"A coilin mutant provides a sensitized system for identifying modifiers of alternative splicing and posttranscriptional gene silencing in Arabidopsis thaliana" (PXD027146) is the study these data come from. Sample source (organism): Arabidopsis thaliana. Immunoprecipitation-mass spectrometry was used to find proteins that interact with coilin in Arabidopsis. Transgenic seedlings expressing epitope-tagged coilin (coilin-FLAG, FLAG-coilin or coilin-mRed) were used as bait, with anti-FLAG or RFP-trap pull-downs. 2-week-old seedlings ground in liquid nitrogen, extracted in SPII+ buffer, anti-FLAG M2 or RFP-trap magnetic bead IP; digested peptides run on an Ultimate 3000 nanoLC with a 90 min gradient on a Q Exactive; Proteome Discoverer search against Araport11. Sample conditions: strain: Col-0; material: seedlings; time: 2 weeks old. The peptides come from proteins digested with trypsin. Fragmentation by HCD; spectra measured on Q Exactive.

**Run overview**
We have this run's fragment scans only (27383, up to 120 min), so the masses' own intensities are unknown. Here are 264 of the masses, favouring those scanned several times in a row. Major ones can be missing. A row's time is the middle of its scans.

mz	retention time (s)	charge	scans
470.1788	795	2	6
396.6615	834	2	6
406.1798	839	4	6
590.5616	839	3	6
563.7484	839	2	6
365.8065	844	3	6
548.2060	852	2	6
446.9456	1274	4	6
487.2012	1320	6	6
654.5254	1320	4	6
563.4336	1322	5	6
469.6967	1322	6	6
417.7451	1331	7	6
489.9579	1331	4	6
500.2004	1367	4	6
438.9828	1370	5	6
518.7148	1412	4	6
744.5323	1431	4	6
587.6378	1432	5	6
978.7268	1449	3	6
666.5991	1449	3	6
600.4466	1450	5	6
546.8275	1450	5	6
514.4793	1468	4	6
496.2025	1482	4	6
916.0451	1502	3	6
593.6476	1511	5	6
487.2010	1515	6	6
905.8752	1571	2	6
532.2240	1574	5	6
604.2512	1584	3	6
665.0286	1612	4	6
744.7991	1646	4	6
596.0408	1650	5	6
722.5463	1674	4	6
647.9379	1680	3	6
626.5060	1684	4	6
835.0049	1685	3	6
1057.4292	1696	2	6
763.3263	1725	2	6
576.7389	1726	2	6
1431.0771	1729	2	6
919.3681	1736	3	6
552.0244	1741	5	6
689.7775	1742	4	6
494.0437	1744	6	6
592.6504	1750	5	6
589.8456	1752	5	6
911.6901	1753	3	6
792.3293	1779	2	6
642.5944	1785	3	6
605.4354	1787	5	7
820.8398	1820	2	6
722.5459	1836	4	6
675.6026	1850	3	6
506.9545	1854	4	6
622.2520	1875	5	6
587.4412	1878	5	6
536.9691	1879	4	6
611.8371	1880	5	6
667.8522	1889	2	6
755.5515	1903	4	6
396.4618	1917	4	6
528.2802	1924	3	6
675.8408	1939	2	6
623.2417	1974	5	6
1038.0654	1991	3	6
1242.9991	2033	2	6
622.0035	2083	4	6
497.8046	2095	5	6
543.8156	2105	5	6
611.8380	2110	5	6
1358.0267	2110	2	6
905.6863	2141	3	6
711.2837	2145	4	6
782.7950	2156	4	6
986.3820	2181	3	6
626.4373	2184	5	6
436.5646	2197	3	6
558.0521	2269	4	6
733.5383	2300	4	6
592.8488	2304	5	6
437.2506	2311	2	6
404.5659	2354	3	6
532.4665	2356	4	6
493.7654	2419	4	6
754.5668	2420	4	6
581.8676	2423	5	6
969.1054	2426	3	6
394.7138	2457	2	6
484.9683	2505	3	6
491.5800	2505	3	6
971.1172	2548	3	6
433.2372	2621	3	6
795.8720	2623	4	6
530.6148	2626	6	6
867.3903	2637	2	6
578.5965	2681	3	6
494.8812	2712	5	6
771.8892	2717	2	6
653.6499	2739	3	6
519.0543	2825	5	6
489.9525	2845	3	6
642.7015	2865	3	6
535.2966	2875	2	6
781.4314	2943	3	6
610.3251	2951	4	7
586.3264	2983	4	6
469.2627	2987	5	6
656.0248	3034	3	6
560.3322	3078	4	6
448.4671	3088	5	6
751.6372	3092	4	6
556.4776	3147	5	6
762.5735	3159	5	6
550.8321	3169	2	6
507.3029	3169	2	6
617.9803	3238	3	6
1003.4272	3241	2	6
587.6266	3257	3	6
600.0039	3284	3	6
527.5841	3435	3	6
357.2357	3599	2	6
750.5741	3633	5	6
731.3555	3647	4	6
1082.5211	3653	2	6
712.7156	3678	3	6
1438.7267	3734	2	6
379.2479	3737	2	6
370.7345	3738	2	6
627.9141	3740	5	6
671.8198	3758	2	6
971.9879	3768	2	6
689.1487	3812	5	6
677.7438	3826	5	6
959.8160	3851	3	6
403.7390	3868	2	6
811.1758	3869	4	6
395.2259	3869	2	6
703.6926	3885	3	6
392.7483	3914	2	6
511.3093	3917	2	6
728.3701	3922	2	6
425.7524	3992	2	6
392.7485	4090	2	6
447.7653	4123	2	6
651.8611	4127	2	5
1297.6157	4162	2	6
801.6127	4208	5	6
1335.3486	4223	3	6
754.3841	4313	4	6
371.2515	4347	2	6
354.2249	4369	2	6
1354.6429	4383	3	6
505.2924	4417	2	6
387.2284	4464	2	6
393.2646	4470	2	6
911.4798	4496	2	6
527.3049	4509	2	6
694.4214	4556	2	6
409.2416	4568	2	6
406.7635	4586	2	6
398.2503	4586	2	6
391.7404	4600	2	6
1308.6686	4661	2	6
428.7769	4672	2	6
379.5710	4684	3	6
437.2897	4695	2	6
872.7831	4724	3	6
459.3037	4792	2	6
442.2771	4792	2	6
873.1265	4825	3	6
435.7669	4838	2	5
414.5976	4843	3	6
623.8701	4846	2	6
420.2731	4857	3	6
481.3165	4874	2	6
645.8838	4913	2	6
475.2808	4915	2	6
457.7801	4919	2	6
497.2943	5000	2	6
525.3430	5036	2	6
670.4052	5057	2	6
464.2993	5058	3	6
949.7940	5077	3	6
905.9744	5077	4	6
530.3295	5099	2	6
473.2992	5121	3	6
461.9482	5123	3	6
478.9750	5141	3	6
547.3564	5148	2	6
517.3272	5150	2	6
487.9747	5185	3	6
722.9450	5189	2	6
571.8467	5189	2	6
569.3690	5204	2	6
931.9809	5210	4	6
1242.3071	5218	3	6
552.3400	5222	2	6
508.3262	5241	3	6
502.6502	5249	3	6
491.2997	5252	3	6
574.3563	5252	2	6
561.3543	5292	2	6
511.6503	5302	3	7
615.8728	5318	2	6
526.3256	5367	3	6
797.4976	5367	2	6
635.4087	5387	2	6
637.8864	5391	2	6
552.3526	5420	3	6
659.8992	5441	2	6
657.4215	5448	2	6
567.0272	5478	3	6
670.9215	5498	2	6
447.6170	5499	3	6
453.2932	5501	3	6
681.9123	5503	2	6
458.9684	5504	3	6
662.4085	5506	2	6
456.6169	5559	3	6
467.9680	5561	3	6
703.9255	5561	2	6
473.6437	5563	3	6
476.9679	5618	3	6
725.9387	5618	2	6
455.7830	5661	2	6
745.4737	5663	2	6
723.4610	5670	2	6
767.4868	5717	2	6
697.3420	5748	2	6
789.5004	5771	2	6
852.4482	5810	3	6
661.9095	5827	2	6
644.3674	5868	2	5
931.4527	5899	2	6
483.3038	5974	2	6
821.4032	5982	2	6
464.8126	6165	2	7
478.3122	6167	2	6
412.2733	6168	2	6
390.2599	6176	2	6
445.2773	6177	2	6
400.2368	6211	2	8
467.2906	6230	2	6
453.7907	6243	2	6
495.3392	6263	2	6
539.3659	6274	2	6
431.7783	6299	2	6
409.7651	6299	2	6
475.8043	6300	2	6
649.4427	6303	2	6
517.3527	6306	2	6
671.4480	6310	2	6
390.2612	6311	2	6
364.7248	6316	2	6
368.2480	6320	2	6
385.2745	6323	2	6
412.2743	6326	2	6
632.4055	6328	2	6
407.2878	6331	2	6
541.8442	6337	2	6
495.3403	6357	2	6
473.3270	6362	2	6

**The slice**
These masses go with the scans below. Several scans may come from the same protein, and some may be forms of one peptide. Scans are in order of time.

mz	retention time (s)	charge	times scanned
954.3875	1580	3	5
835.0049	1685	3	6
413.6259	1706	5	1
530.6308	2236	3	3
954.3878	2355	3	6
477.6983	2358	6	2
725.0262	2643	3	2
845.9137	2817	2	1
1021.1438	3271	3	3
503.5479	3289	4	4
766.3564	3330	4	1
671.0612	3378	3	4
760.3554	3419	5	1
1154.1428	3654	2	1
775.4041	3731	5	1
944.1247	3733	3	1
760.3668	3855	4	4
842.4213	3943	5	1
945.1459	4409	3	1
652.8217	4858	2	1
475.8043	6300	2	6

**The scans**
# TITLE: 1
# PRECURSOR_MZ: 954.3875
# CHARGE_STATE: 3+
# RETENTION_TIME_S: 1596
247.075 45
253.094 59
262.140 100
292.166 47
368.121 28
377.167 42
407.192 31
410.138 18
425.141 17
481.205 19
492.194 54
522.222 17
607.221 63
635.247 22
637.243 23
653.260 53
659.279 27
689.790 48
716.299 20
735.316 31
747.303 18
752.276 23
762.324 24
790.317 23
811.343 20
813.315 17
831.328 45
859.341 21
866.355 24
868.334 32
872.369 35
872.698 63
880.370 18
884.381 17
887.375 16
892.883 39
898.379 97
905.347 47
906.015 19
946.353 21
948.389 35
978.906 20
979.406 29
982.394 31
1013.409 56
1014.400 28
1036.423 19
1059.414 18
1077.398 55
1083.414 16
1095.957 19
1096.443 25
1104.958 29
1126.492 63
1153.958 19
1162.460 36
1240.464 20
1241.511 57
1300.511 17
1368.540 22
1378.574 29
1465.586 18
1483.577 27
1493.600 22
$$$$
Call: MDSSTSSISSSSSEDIC(+57.02)SIFPDC(+57.02)GFR via the M+2 peak, probability 0.60
Protein: hypothetical protein (AT9943_LOCUS20, A0A7G2DRJ6), if the peptide is right
Assignments: y7 at 898.379, y10-NH3 at 1241.511, b2 at 247.075, y12-NH3++ at 735.316, y17++ at 982.394, y5-NH3 at 637.243, y7-H2O at 880.370, y4-NH3 at 522.222

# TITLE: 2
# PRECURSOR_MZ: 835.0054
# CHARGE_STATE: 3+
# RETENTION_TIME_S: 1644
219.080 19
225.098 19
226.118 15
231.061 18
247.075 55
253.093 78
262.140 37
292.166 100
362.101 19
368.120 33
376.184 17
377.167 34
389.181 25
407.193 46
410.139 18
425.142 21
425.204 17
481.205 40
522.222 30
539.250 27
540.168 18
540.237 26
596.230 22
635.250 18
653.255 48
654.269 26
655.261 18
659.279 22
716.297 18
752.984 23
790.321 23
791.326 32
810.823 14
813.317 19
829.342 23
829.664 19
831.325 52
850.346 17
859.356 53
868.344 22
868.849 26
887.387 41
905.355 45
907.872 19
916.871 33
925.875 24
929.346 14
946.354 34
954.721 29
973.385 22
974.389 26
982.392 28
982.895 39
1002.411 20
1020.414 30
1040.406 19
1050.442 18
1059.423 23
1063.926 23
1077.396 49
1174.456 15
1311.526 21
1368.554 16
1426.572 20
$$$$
Call: (+42.01)-MSTPPPDDM(+15.99)FGFDDPFSPSDSR, probability 0.60
Protein: Pentatricopeptide repeat-containing protein At1g06710, mitochondrial (At1g06710, Q9M9X9), if the peptide is right
Assignments: y15-H2O++ at 859.356, y16-H2O++ at 916.871, y15++ iso1 at 868.849, y17++ at 974.389, y7-H2O++ at 389.181, y16++ at 925.875, p-NH3+++ at 829.342, y15++ at 868.344, y12-NH3++ at 655.261, y14++ at 810.823

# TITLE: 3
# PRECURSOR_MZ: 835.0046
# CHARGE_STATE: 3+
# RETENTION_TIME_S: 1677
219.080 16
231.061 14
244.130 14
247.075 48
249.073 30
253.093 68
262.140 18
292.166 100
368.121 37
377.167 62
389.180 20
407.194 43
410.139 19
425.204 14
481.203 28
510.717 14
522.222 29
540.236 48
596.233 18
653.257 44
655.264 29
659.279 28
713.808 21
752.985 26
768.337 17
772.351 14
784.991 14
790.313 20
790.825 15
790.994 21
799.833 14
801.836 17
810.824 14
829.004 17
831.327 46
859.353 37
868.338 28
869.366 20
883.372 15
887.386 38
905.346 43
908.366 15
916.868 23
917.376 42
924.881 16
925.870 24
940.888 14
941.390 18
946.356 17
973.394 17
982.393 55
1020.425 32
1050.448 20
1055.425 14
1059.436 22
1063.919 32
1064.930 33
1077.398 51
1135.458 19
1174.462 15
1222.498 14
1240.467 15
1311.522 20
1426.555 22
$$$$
Call: (+42.01)-MSTPPPDDM(+15.99)FGFDDPFSPSDSR, probability 0.50 / (+42.01)-M(+15.99)STPPPDDMFGFDDPFSPSDSR, probability 0.10
The peaks do not settle the modification site.
Protein: Pentatricopeptide repeat-containing protein At1g06710, mitochondrial (At1g06710, Q9M9X9), if the peptide is right
Assignments, taking the likeliest candidate: y16-H2O++ iso1 at 917.376, y15-H2O++ at 859.353, y12-NH3++ at 655.264, y15++ at 868.338, y16++ at 925.870, y16-H2O++ at 916.868, y7-H2O++ at 389.180, y14-H2O++ at 801.836, p-H2O+++ at 829.004, b7 at 768.337, y14++ at 810.824

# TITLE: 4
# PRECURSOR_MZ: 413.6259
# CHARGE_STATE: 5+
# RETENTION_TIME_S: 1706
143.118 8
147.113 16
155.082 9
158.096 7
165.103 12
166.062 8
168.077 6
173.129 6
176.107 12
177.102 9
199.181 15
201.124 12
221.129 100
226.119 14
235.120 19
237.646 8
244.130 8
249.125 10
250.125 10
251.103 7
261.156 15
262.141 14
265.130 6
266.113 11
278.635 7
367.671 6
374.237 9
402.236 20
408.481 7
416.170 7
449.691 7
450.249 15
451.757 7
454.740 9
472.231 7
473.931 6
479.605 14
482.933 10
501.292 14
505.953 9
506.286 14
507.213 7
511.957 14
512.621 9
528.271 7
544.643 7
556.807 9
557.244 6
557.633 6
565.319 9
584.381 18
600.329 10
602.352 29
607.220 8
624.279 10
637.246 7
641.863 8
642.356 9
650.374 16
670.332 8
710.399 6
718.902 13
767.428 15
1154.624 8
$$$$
Call: TFQGPPHGIQVERDKLNK, probability 0.99
Protein: Ribulose bisphosphate carboxylase large chain (rbcL, O03042)
Assignments: a2 at 221.129, y11++ at 650.374, y1 at 147.113, y13++ at 767.428, y2 at 261.156, y8++ at 501.292, y12+++ at 479.605, y13+++ at 511.957, y12++ at 718.902, b2 at 249.125, y5-NH3 at 600.329, y3 at 374.237, y9++ at 565.319, y9-NH3++ at 556.807, y2-NH3 at 244.130, y11-NH3++ at 641.863, y7++ at 451.757, y12-NH3++ at 710.399

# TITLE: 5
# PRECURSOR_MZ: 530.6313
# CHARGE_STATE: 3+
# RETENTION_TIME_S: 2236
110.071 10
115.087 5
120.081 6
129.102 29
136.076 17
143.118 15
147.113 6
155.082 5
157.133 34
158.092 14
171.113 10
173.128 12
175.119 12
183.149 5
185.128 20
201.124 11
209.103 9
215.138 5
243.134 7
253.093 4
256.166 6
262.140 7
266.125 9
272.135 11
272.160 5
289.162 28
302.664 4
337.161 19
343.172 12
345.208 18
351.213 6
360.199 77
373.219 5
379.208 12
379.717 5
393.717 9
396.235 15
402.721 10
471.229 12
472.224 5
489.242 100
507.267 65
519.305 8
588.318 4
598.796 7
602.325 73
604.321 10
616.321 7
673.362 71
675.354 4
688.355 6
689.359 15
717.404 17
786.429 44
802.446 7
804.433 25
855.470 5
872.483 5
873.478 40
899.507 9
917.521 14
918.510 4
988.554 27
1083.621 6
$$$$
Call: AVAHQPISIAIEAGGR, probability 0.99
Protein: Cysteine proteinase RD21A (RD21A, P43297)
Assignments: y5 at 489.242, y4 at 360.199, y6 at 602.325, y7 at 673.362, b5 at 507.267, b8-H2O at 786.429, y9 at 873.478, int(IA-CO) at 157.133, y3 at 289.162, b10 at 988.554, b8 at 804.433, int(IA) at 185.128, int(AHQ) at 337.161, b7 at 717.404, a2 at 143.118, y1-NH3 at 158.092, b9 at 917.521, y5-H2O at 471.229, b4 at 379.208, y4-NH3 at 343.172, int(IS-CO) at 173.128, y1 at 175.119, int(IS) at 201.124, y3-NH3 at 272.135, b8++ at 402.721, H immonium at 110.071, b2 at 171.113, b6 at 604.321, int(HQ) at 266.125, b9-H2O at 899.507, int(AH) at 209.103, b8-H2O++ at 393.717, int(IE) at 243.134, y11 at 1083.621, a4 at 351.213, int(SIA) at 272.160, y9-H2O at 855.470, int(IE-CO) at 215.138, b6++ at 302.664

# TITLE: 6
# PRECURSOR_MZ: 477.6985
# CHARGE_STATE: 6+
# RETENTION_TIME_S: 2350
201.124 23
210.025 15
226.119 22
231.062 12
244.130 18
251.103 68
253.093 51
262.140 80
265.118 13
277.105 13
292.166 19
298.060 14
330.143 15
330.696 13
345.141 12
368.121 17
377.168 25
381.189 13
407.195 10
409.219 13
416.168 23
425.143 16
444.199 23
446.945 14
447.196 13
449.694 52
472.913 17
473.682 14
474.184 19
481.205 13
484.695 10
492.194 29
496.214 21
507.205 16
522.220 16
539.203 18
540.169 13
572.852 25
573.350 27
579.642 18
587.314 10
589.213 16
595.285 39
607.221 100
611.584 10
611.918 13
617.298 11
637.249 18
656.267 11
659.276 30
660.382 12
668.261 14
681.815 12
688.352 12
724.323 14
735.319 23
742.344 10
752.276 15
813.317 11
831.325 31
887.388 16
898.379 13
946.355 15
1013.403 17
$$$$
Call: MDSSTSSISSSSSEDIC(+57.02)SIFPDC(+57.02)GFR via the M+2 peak, probability 0.20 / NDSSTEEDSDEEGDEGKM(+15.99)IGWMDLR, probability 0.10
More than one peptide fits the precursor and some of the fragments.
Protein: hypothetical protein (AT9943_LOCUS20, A0A7G2DRJ6), if the peptide is right
Assignments, taking the likeliest candidate: y7++ at 449.694, y12-NH3++ at 735.319, y5-NH3 at 637.249, y4-NH3 at 522.220, y7 at 898.379

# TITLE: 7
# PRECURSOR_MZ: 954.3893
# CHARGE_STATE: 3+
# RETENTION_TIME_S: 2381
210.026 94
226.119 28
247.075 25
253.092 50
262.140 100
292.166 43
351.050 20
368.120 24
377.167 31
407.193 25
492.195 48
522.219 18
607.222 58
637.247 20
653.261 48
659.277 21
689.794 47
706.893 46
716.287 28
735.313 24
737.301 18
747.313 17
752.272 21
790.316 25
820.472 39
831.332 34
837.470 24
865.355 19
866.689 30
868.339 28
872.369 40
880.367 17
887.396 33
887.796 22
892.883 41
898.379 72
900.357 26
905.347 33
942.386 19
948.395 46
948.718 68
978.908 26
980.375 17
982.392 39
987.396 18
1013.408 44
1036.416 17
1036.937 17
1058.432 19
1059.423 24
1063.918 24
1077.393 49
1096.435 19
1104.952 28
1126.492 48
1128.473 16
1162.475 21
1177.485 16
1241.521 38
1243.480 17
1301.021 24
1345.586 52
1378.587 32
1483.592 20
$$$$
Call: MDSSTSSISSSSSEDIC(+57.02)SIFPDC(+57.02)GFR via the M+2 peak, probability 0.55
Protein: hypothetical protein (AT9943_LOCUS20, A0A7G2DRJ6), if the peptide is right
Assignments: y7 at 898.379, y17++ at 982.392, y10-NH3 at 1241.521, b2 at 247.075, y12-NH3++ at 735.313, y5-NH3 at 637.247, y4-NH3 at 522.219, y7-H2O at 880.367

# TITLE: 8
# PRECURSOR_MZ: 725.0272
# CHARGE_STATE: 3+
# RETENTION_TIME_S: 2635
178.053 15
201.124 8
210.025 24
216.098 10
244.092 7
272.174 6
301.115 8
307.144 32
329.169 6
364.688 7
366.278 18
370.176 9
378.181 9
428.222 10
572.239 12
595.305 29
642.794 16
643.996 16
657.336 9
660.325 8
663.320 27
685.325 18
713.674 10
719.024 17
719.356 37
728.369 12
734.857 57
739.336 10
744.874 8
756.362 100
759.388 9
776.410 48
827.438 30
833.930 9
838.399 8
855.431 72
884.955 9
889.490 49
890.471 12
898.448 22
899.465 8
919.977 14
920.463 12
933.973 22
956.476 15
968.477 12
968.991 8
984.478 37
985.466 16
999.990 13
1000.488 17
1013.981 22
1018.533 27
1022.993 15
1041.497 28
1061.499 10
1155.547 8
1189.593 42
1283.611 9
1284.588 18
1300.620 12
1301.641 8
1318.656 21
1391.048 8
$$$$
Call: NEGRDLAVEGNEIIREAC(+57.02)K, probability 0.99
Protein: Ribulose bisphosphate carboxylase large chain (rbcL, O03042)
Assignments: b7 at 756.362, b8 at 855.431, y7 at 889.490, y6 at 776.410, y10 at 1189.593, b9 at 984.478, p-NH3+++ at 719.356, y2 at 307.144, a8 at 827.438, y10++ at 595.305, b10 at 1041.497, y5 at 663.320, y8 at 1018.533, b17++ at 933.973, b16++ at 898.448, b18++ at 1013.981, y11 at 1318.656, b12 at 1284.588, b6 at 685.325, p-H2O+++ at 719.024, y17+++ at 643.996, b12++ at 642.794, y17-H2O++ at 956.476, y11-H2O at 1300.620, b5 at 572.239, a7 at 728.369, b7-NH3 at 739.336, b8++ at 428.222, a2 at 216.098, b15++ at 833.930, b7-NH3++ at 370.176, a6 at 657.336, y6-NH3 at 759.388, y3 at 378.181, y13++ at 744.874, b3 at 301.115, b11 at 1155.547, b8-NH3 at 838.399, b2 at 244.092

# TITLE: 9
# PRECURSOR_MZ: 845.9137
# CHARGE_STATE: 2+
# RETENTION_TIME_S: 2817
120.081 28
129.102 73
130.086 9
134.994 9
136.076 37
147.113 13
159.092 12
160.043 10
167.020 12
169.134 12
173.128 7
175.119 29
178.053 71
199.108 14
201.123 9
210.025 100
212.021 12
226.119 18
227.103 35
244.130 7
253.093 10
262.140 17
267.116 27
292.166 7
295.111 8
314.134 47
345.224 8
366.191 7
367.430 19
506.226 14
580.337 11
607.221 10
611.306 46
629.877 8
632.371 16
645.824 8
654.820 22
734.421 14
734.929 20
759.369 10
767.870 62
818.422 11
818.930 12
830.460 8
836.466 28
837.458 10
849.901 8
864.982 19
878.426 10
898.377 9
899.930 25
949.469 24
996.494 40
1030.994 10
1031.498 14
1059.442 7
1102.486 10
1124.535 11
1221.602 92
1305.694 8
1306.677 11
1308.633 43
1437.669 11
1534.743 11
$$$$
Call: GVPESPQC(+57.02)GFSSLAVR, probability 0.99
Protein: Monothiol glutaredoxin-S15, mitochondrial (GRXS15, Q8LBK6)
Assignments: y11 at 1221.602, a2 at 129.102, y14++ at 767.870, int(PES) at 314.134, y11++ at 611.306, y12 at 1308.633, y9 at 996.494, int(PE) at 227.103, y1 at 175.119, y8 at 836.466, F immonium at 120.081, y12++ at 654.820, int(PQ) at 226.119, y6 at 632.371, int(PE-CO) at 199.108, y13 at 1437.669, y10 at 1124.535, y14 at 1534.743, int(SL) at 201.123, y12-H2O++ at 645.824, y3 at 345.224, int(SL-CO) at 173.128, b10 at 1059.442

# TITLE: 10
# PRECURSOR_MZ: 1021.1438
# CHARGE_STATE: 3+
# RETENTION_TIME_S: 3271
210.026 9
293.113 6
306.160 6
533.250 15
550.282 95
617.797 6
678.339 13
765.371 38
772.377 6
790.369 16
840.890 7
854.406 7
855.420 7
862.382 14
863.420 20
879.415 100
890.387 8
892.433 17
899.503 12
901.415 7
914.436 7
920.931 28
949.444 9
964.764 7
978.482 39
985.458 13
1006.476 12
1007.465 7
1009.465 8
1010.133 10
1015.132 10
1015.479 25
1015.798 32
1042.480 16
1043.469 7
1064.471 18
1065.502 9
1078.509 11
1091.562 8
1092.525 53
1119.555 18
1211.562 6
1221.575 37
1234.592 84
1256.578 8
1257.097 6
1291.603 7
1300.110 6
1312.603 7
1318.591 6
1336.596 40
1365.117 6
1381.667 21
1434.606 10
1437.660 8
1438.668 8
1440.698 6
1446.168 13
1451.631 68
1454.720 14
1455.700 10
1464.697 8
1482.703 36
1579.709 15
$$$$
Call: AVYEC(+57.02)LRGGLDFTKDDENVNSQPFMR, probability 0.99
Protein: Ribulose bisphosphate carboxylase large chain (rbcL, O03042)
Assignments: y7 at 879.415, y4 at 550.282, b11 at 1234.592, y12 at 1451.631, y9 at 1092.525, y11 at 1336.596, y8 at 978.482, y6 at 765.371, y10 at 1221.575, b13 at 1482.703, b16++ at 920.931, p-NH3+++ at 1015.479, b12 at 1381.667, b15++ at 863.420, b10 at 1119.555, b7 at 892.433, y13++ at 790.369, b18++ at 1042.480, y13 at 1579.709, y4-NH3 at 533.250, y7-NH3 at 862.382, a13 at 1454.720, y24++ at 1446.168, b17++ at 985.458, y5 at 678.339, b9 at 1006.476, y12-NH3 at 1434.606, p-H2O+++ at 1015.132, b8 at 949.444, b13-H2O at 1464.697, b22++ at 1256.578, a10 at 1091.562, y24-NH3++ at 1437.660, y15++ at 914.436, b15-H2O++ at 854.406, y22-NH3++ at 1291.603, y14++ at 840.890, y22++ at 1300.110, int(YE) at 293.113, b11++ at 617.797, y2 at 306.160, y21-NH3++ at 1211.562, y11-H2O at 1318.591

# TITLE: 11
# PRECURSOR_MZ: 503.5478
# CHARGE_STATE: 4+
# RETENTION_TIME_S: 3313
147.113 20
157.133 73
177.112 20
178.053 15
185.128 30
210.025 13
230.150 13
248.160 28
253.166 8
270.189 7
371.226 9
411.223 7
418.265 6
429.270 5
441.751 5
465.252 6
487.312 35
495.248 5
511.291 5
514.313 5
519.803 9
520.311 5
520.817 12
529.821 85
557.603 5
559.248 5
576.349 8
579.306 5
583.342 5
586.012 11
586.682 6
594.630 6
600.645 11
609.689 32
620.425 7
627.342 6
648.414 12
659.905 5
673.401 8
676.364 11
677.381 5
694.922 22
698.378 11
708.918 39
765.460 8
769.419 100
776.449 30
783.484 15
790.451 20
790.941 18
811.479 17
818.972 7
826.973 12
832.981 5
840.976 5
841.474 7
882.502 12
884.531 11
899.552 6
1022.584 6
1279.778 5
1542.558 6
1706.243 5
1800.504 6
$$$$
Call: ALAALRLEDLRIPPAYTK, probability 0.99
Protein: Ribulose bisphosphate carboxylase large chain (rbcL, O03042)
Assignments: y9++ at 529.821, a2 at 157.133, y16+++ at 609.689, b2 at 185.128, y2 at 248.160, y1 at 147.113, y2-H2O at 230.150, b16++ at 882.502, y9-H2O++ at 520.817, y15+++ at 586.012, y6 at 676.364, b14++ at 765.460, y3 at 411.223, y5 at 579.306

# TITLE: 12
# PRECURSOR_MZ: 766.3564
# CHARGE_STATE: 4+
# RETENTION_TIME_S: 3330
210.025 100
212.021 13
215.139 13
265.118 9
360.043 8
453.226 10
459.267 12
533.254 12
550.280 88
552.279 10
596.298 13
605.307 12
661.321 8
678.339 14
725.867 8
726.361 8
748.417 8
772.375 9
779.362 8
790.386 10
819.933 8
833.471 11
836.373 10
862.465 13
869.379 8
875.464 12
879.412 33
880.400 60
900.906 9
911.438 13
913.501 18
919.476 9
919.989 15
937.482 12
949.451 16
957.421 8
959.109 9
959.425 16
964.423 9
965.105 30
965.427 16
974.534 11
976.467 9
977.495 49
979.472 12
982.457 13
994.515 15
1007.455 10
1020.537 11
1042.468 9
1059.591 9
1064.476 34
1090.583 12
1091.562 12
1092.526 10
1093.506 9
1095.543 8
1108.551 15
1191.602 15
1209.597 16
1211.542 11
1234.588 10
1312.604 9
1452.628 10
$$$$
Compared with scan 10, the neutral mass is about 0.99 Da heavier. Shared peaks include scan 10's b8, b11, b18++, y4 and y5. Shifted by that mass: scan 10's y7 to 880.400, y8 to 979.472, y9 to 1093.506, y12 to 1452.628.
Call: AVYEC(+57.02)LRGGLDFTKDDENVN(+0.98)SQPFMR, probability 0.80 / AVYEC(+57.02)LRGGLDFTKDDENVNSQPFMR via the M+1 peak, probability 0.05
Deamidation and a 13C precursor both add about 1 Da.
Protein: Ribulose bisphosphate carboxylase large chain (rbcL, O03042)
Assignments, taking the likeliest candidate: y4 at 550.280, y7 at 880.400, b8 at 949.451, y5 at 678.339, y4-NH3 at 533.254, y8 at 979.472, y12 at 1452.628, y3 at 453.226, b11 at 1234.588, b18++ at 1042.468, y9 at 1093.506, y5-NH3 at 661.321

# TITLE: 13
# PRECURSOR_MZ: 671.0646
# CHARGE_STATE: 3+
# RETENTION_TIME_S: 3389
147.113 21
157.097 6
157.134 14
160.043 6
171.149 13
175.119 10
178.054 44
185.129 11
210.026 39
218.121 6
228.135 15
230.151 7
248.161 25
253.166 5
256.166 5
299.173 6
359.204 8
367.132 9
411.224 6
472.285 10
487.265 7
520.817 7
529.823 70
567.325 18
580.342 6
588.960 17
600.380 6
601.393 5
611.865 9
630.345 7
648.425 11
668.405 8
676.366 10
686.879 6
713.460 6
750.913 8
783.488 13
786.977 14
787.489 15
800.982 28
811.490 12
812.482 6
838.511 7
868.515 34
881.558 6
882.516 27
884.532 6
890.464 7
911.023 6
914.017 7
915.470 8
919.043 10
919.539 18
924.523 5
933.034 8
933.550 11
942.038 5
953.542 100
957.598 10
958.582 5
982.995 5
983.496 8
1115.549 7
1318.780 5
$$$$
The same neutral mass as scan 11, in a different charge state. Shared peaks include that scan's b2, b16++, y1, y2, y3, y6 and y9++.
Call: ALAALRLEDLRIPPAYTK, probability 0.99
Protein: Ribulose bisphosphate carboxylase large chain (rbcL, O03042)
Assignments: b9 at 953.542, y9++ at 529.823, b15++ at 800.982, b16++ at 882.516, y2 at 248.161, y1 at 147.113, a2 at 157.134, b2 at 185.129, y6 at 676.366, b11++ at 611.865, b17++ at 933.034, b12++ at 668.405, y9-H2O++ at 520.817, y2-H2O at 230.151, b8 at 838.511, y3 at 411.224, b3 at 256.166, b12-NH3 at 1318.780, b17-NH3++ at 924.523

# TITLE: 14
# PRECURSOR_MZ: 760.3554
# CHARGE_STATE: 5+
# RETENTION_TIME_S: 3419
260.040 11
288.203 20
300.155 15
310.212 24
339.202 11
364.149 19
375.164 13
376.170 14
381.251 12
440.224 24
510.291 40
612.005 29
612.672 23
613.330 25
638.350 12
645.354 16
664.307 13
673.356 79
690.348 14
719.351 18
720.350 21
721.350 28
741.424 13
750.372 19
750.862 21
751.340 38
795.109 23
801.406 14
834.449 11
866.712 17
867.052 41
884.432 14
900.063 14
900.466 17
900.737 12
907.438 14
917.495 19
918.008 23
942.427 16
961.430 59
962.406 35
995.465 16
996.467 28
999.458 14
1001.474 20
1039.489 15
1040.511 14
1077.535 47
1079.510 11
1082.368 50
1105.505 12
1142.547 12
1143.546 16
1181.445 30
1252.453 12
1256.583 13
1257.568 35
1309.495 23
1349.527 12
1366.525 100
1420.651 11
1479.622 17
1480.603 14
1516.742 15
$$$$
Call: GAPIVAEYLGGAVN(+0.98)C(+57.02)DAHHMTDPRADGLGVSSC(+57.02)IER via the M+1 peak, probability 0.65 / GAPIVAEYLGGAVNC(+57.02)DAHHMTDPRADGLGVSSC(+57.02)IER via the M+2 peak, probability 0.25
Deamidation and a 13C precursor both add about 1 Da.
Protein: 3-oxoacyl-[acyl-carrier-protein] synthase I, chloroplastic (KAS1, P52410)
Assignments, taking the likeliest candidate: y10 at 1077.535, y23+++ at 867.052, y6 at 751.340, y14-NH3++ at 750.372, y14 at 1516.742, y6++ at 376.170, b8 at 801.406, y8 at 907.438, y28+++ at 999.458, y24+++ at 900.063, y5 at 664.307, b7 at 638.350, b4 at 339.202

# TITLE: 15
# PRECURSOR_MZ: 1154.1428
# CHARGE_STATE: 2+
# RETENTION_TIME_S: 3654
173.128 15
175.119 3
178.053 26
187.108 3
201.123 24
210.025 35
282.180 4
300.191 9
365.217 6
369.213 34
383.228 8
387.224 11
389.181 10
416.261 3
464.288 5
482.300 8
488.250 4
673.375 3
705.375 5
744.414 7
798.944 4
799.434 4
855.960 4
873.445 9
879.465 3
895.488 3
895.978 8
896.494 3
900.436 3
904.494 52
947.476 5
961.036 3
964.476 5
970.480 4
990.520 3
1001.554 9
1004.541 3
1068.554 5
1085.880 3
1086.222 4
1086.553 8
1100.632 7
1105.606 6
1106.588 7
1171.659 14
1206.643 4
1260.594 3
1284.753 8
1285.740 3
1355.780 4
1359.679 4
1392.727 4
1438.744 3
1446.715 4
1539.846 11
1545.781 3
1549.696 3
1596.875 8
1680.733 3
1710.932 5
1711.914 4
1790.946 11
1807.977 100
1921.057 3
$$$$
Call: TVVSIPNGPSALAVKEAAWGLAR, probability 0.99
Protein: Fructose-bisphosphate aldolase 2, chloroplastic (FBA2, Q944G9) (or a close relative)
Assignments: y18 at 1807.977, y18++ at 904.494, b4-H2O at 369.213, b2 at 201.123, a2 at 173.128, y11 at 1171.659, b4 at 387.224, y15 at 1539.846, y18-NH3 at 1790.946, y9 at 1001.554, y8 at 873.445, b3 at 300.191, y18-NH3++ at 895.978, y16 at 1596.875, y12 at 1284.753, b5-H2O at 482.300, y10 at 1100.632, y7 at 744.414, y17 at 1710.932, b3-H2O at 282.180, y16++ at 798.944, y17++ at 855.960, y13 at 1355.780, y19++ at 961.036, y18-H2O++ at 895.488, y1 at 175.119, int(VS) at 187.108, y6 at 673.375, y20++ at 1004.541, y19 at 1921.057, y4 at 416.261

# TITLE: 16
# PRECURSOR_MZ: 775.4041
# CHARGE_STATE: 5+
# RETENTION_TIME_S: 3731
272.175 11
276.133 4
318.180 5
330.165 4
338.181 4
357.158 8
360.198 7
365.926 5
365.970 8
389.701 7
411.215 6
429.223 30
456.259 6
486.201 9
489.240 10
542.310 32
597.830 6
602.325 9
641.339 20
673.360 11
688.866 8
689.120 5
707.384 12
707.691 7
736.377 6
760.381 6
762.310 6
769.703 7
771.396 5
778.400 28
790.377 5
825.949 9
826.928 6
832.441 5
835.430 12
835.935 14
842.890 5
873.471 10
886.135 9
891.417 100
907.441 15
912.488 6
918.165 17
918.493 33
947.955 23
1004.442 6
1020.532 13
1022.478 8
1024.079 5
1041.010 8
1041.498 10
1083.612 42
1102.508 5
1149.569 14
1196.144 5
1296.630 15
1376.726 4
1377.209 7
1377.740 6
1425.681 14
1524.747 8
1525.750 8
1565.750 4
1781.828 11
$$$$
Against scan 5, this peptide measures about 2283.11 Da heavier. Shared peaks include that scan's y4, y5, y6, y7, y9 and y11.
Call: VVTIDSYEDVPTYSEESLKKAVAHQPISIAIEAGGR, probability 0.90
Protein: Cysteine proteinase RD21A (RD21A, P43297)
Assignments: y11 at 1083.612, y26+++ iso1 at 918.493, y11++ at 542.310, b7 at 778.400, y26+++ at 918.165, b8 at 907.441, y7 at 673.360, y9 at 873.471, y5 at 489.240, y6 at 602.325, b9 at 1022.478, y4 at 360.198, b9-H2O at 1004.442, b7-H2O at 760.381, y12-NH3++ at 597.830, y23++ at 1196.144, int(TID) at 330.165, y26++ at 1376.726
Likely also present: NKWIPC(+57.02)VEFELEHGFVYR, charge 3, m/z 775.05; its peaks: y2 at 338.181, b3 at 429.223, y5 at 641.339, y9 at 1149.569, y10 at 1296.630, y11 at 1425.681, y12 at 1524.747, y14 at 1781.828

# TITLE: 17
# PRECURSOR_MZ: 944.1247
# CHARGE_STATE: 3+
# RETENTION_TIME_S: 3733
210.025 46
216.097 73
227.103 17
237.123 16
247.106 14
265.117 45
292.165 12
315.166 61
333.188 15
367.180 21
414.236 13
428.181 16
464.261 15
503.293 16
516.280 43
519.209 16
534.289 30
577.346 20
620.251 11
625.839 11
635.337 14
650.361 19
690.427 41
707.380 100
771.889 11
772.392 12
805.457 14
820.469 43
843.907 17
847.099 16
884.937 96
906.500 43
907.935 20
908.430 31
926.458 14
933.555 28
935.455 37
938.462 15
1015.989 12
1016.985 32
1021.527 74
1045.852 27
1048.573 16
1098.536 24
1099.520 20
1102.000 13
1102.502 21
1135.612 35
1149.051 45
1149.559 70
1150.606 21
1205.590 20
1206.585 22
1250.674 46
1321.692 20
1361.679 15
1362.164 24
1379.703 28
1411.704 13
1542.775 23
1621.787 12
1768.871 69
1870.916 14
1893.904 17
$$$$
Call: EYKLTYYTPEYETKDTDILAAFR, probability 0.90
Protein: Ribulose bisphosphate carboxylase large chain (rbcL, O03042)
Assignments: y15++ at 884.937, y9 at 1021.527, y19++ iso1 at 1149.559, y15 at 1768.871, y11 at 1250.674, a2 at 265.117, y19++ at 1149.051, y8 at 906.500, b4-H2O at 516.280, y6 at 690.427, y16++ at 935.455, y17++ at 1016.985, b4 at 534.289, y12 at 1379.703, y18++ at 1098.536, y13 at 1542.775, y20++ at 1205.590, y5 at 577.346, int(PE) at 227.103, int(PEYE) at 519.209, int(TYY) at 428.181, y4 at 464.261, p-NH3+++ at 938.462, b5 at 635.337, y7 at 805.457, y16-H2O++ at 926.458, int(YK) at 292.165, y13++ iso1 at 772.392, y11++ at 625.839, y13++ at 771.889, int(PEYET) at 620.251

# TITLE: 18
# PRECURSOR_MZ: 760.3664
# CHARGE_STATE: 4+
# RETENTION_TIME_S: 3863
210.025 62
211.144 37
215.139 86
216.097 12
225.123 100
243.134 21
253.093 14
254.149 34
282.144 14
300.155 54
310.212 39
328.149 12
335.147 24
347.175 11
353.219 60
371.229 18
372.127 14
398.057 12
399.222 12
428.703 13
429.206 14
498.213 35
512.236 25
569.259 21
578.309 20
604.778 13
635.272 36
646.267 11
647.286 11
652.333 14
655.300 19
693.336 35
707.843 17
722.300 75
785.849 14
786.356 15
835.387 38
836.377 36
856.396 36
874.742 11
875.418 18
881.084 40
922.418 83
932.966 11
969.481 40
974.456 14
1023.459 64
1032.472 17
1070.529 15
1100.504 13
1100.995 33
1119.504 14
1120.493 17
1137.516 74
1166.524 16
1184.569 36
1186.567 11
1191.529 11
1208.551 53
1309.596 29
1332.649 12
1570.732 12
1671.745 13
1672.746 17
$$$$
Call: ELGVPIVMHDYLTGGFTANTSLSHYC(+57.02)R, probability 0.99
Protein: Ribulose bisphosphate carboxylase large chain (rbcL, O03042)
Assignments: b2-H2O at 225.123, a2 at 215.139, y7 at 922.418, y5 at 722.300, y9 at 1137.516, y8 at 1023.459, b3 at 300.155, y10 at 1208.551, int(VPI) at 310.212, y6 at 835.387, int(PI) at 211.144, y4 at 635.272, y15++ at 836.377, y3 at 498.213, int(PIVMHD) at 693.336, int(GVP) at 254.149, y11 at 1309.596, y8++ at 512.236, y2 at 335.147, y9++ at 569.259, b2 at 243.134, int(PIVMH) at 578.309, y11++ at 655.300, a4 at 371.229, y15 iso1 at 1672.746, y9-NH3 at 1120.493, y14++ iso1 at 786.356, b3-H2O at 282.144, y17++ at 974.456, y9-H2O at 1119.504, y14++ at 785.849, int(HD) at 253.093, y10++ at 604.778, y15 at 1671.745, y19++ at 1100.504, int(NT) at 216.097, b4 at 399.222, y10-NH3 at 1191.529

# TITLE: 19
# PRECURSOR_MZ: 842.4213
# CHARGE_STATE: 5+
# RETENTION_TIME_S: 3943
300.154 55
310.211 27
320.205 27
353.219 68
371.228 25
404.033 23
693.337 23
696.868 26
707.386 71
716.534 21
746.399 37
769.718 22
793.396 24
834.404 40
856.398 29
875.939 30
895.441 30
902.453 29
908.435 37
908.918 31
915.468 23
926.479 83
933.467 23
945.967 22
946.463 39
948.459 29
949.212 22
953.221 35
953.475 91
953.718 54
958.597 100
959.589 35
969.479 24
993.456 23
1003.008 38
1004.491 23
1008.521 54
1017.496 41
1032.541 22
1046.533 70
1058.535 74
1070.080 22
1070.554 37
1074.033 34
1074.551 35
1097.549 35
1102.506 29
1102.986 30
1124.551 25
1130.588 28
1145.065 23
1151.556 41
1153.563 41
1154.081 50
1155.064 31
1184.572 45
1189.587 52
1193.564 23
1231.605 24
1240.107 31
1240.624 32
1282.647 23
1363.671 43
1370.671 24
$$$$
Relative to scan 18, this peptide measures about 1169.63 Da heavier. Shared peaks include scan 18's b3. Moved by the same mass, divided by the ion's charge: that scan's y9++ to 1154.081 (y19++ here), y10++ to 1189.587 (y20++ here), y11++ to 1240.107 (y21++ here), y14++ to 1370.671 (y24++ here).
Call: ELGVPIVMHDYLTGGFTANTSLSHYC(+57.02)RDN(+0.98)GLLLHIHR, probability 0.75
Protein: Ribulose bisphosphate carboxylase large chain (rbcL, O03042), if the peptide is right
Assignments: y8 at 958.597, y17++ at 1046.533, b3 at 300.154, y20++ at 1189.587, y19++ at 1154.081, y15++ at 946.463, y16++ at 1003.008, y21++ at 1240.107, y8+++ at 320.205, int(VPI) at 310.211, y20+++ at 793.396, y21-NH3++ at 1231.605, y24++ at 1370.671, int(PIVMHD) at 693.337, y19-H2O++ at 1145.065, y19+++ at 769.718

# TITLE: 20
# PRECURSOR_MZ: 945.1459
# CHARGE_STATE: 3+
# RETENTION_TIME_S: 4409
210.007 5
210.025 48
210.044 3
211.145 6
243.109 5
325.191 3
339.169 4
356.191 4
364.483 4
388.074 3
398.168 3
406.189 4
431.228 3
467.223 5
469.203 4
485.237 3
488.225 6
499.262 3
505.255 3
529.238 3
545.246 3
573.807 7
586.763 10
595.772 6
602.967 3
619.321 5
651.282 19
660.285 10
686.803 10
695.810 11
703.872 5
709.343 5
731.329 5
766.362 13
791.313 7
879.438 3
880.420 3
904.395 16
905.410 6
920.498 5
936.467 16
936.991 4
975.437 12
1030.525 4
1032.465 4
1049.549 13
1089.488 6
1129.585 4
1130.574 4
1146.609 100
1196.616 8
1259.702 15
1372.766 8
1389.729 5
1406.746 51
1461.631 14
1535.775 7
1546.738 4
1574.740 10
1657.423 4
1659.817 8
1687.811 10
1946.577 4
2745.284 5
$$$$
Call: RGEADMMIAGGTEAAIIPIGLGGFVAC(+57.02)R, probability 0.99
Protein: 3-oxoacyl-[acyl-carrier-protein] synthase I, chloroplastic (KAS1, P52410)
Assignments: y11 at 1146.609, b13-H2O++ at 651.282, b8 at 904.395, y9 at 936.467, y12 at 1259.702, b15 at 1461.631, y10 at 1049.549, y7 at 766.362, b9 at 975.437, b14++ at 695.810, b6 at 660.285, b17 at 1687.811, b12-H2O++ at 586.763, b16 at 1574.740, b14-H2O++ at 686.803, a17 at 1659.817, y13 at 1372.766, b7 at 791.313, y11++ at 573.807, b12++ at 595.772, b9++ at 488.225, b11 at 1089.488, int(IP) at 211.145, y6 at 709.343, b15++ at 731.329, b10 at 1032.465, y11-NH3 at 1129.585, y3 at 406.189, a16 at 1546.738, b5 at 529.238, y8 at 879.438, b11++ at 545.246, y4 at 505.255
Likely also present: QNLEPLFEQYINNLR, charge 2, m/z 945.99; its peaks: b2 at 243.109, b3 at 356.191, b4 at 485.237, y7 at 920.498, y11 at 1406.746

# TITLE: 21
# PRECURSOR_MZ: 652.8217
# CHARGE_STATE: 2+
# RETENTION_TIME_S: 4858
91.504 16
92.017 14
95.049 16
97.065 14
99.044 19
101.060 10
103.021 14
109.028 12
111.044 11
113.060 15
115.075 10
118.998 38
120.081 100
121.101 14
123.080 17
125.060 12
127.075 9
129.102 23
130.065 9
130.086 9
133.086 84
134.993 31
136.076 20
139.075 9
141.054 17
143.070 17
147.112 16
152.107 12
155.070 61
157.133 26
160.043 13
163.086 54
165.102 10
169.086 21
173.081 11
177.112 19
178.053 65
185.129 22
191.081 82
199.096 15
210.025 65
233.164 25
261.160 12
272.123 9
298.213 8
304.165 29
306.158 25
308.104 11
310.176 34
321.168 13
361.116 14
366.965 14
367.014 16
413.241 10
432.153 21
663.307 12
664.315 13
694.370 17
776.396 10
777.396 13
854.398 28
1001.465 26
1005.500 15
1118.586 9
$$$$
Call: (+43.01)-FLFC(+57.02)AEAIYK, probability 0.90
Protein: Ribulose bisphosphate carboxylase large chain (rbcL, O03042)
Assignments: F immonium at 120.081, b1 at 191.081, a1 at 163.086, y2 at 310.176, b2 at 304.165, y7 at 854.398, y8 at 1001.465, y1-H2O at 129.102, int(C(+57.02)AEA) at 432.153, Y immonium at 136.076, y6 at 694.370, y1 at 147.112, int(C(+57.02)AE) at 361.116, int(AEA) at 272.123, y1-NH3 at 130.086

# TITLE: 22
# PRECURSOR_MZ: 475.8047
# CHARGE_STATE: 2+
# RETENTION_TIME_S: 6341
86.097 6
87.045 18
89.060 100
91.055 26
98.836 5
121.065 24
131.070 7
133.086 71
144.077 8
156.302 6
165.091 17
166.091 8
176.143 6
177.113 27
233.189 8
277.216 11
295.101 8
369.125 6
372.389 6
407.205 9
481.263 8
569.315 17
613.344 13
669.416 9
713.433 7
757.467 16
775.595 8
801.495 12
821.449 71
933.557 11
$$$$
Call: none found

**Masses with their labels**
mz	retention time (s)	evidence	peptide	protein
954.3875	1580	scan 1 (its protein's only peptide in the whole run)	MDSSTSSISSSSSEDIC(+57.02)SIFPDC(+57.02)GFR via the M+2 peak (uncertain)	hypothetical protein (A0A7G2DRJ6), if the peptide is right (rests on one peptide)
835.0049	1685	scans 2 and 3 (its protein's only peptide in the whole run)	(+42.01)-MSTPPPDDM(+15.99)FGFDDPFSPSDSR (uncertain)	At1g06710, if the peptide is right (rests on one peptide)
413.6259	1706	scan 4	TFQGPPHGIQVERDKLNK	rbcL
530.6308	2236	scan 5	AVAHQPISIAIEAGGR	RD21A
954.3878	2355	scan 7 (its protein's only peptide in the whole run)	MDSSTSSISSSSSEDIC(+57.02)SIFPDC(+57.02)GFR via the M+2 peak (uncertain)	hypothetical protein (A0A7G2DRJ6), if the peptide is right (rests on one peptide)
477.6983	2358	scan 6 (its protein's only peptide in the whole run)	MDSSTSSISSSSSEDIC(+57.02)SIFPDC(+57.02)GFR via the M+2 peak (only a guess)	hypothetical protein (A0A7G2DRJ6), if the peptide is right (rests on one peptide)
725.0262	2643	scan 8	NEGRDLAVEGNEIIREAC(+57.02)K	rbcL
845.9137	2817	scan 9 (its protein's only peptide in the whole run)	GVPESPQC(+57.02)GFSSLAVR	GRXS15 (rests on one peptide)
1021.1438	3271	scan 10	AVYEC(+57.02)LRGGLDFTKDDENVNSQPFMR	rbcL
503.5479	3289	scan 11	ALAALRLEDLRIPPAYTK	rbcL
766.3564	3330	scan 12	AVYEC(+57.02)LRGGLDFTKDDENVN(+0.98)SQPFMR (uncertain)	rbcL
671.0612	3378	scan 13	ALAALRLEDLRIPPAYTK	rbcL
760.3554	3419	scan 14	GAPIVAEYLGGAVN(+0.98)C(+57.02)DAHHMTDPRADGLGVSSC(+57.02)IER via the M+1 peak (uncertain)	KAS1
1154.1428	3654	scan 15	TVVSIPNGPSALAVKEAAWGLAR	FBA2 (or a close relative)
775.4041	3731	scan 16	VVTIDSYEDVPTYSEESLKKAVAHQPISIAIEAGGR	RD21A
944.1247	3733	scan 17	EYKLTYYTPEYETKDTDILAAFR	rbcL
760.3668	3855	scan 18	ELGVPIVMHDYLTGGFTANTSLSHYC(+57.02)R	rbcL
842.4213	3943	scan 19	ELGVPIVMHDYLTGGFTANTSLSHYC(+57.02)RDN(+0.98)GLLLHIHR (uncertain)	rbcL, if the peptide is right
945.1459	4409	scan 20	RGEADMMIAGGTEAAIIPIGLGGFVAC(+57.02)R	KAS1
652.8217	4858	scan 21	(+43.01)-FLFC(+57.02)AEAIYK	rbcL
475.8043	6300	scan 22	likely an ethoxylated polymer, in a series 44.026 Da apart in neutral mass	-

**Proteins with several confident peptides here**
- Scans 4, 8, 10, 11, 12, 13, 17, 18 and 21: 7 peptides of Ribulose bisphosphate carboxylase large chain (rbcL, O03042). These scans cover residues 19-41, 129-164, 188-213, 218-227, 259-285 and 432-450 of its 479 residues. Scan 19 may belong here too.
- Scans 5 and 16: 2 peptides of Cysteine proteinase RD21A (RD21A, P43297). These scans cover residues 242-277 of its 462 residues.
- Scans 14 and 20: 2 peptides of 3-oxoacyl-[acyl-carrier-protein] synthase I, chloroplastic (KAS1, P52410). These scans cover residues 240-267 and 311-346 of its 473 residues.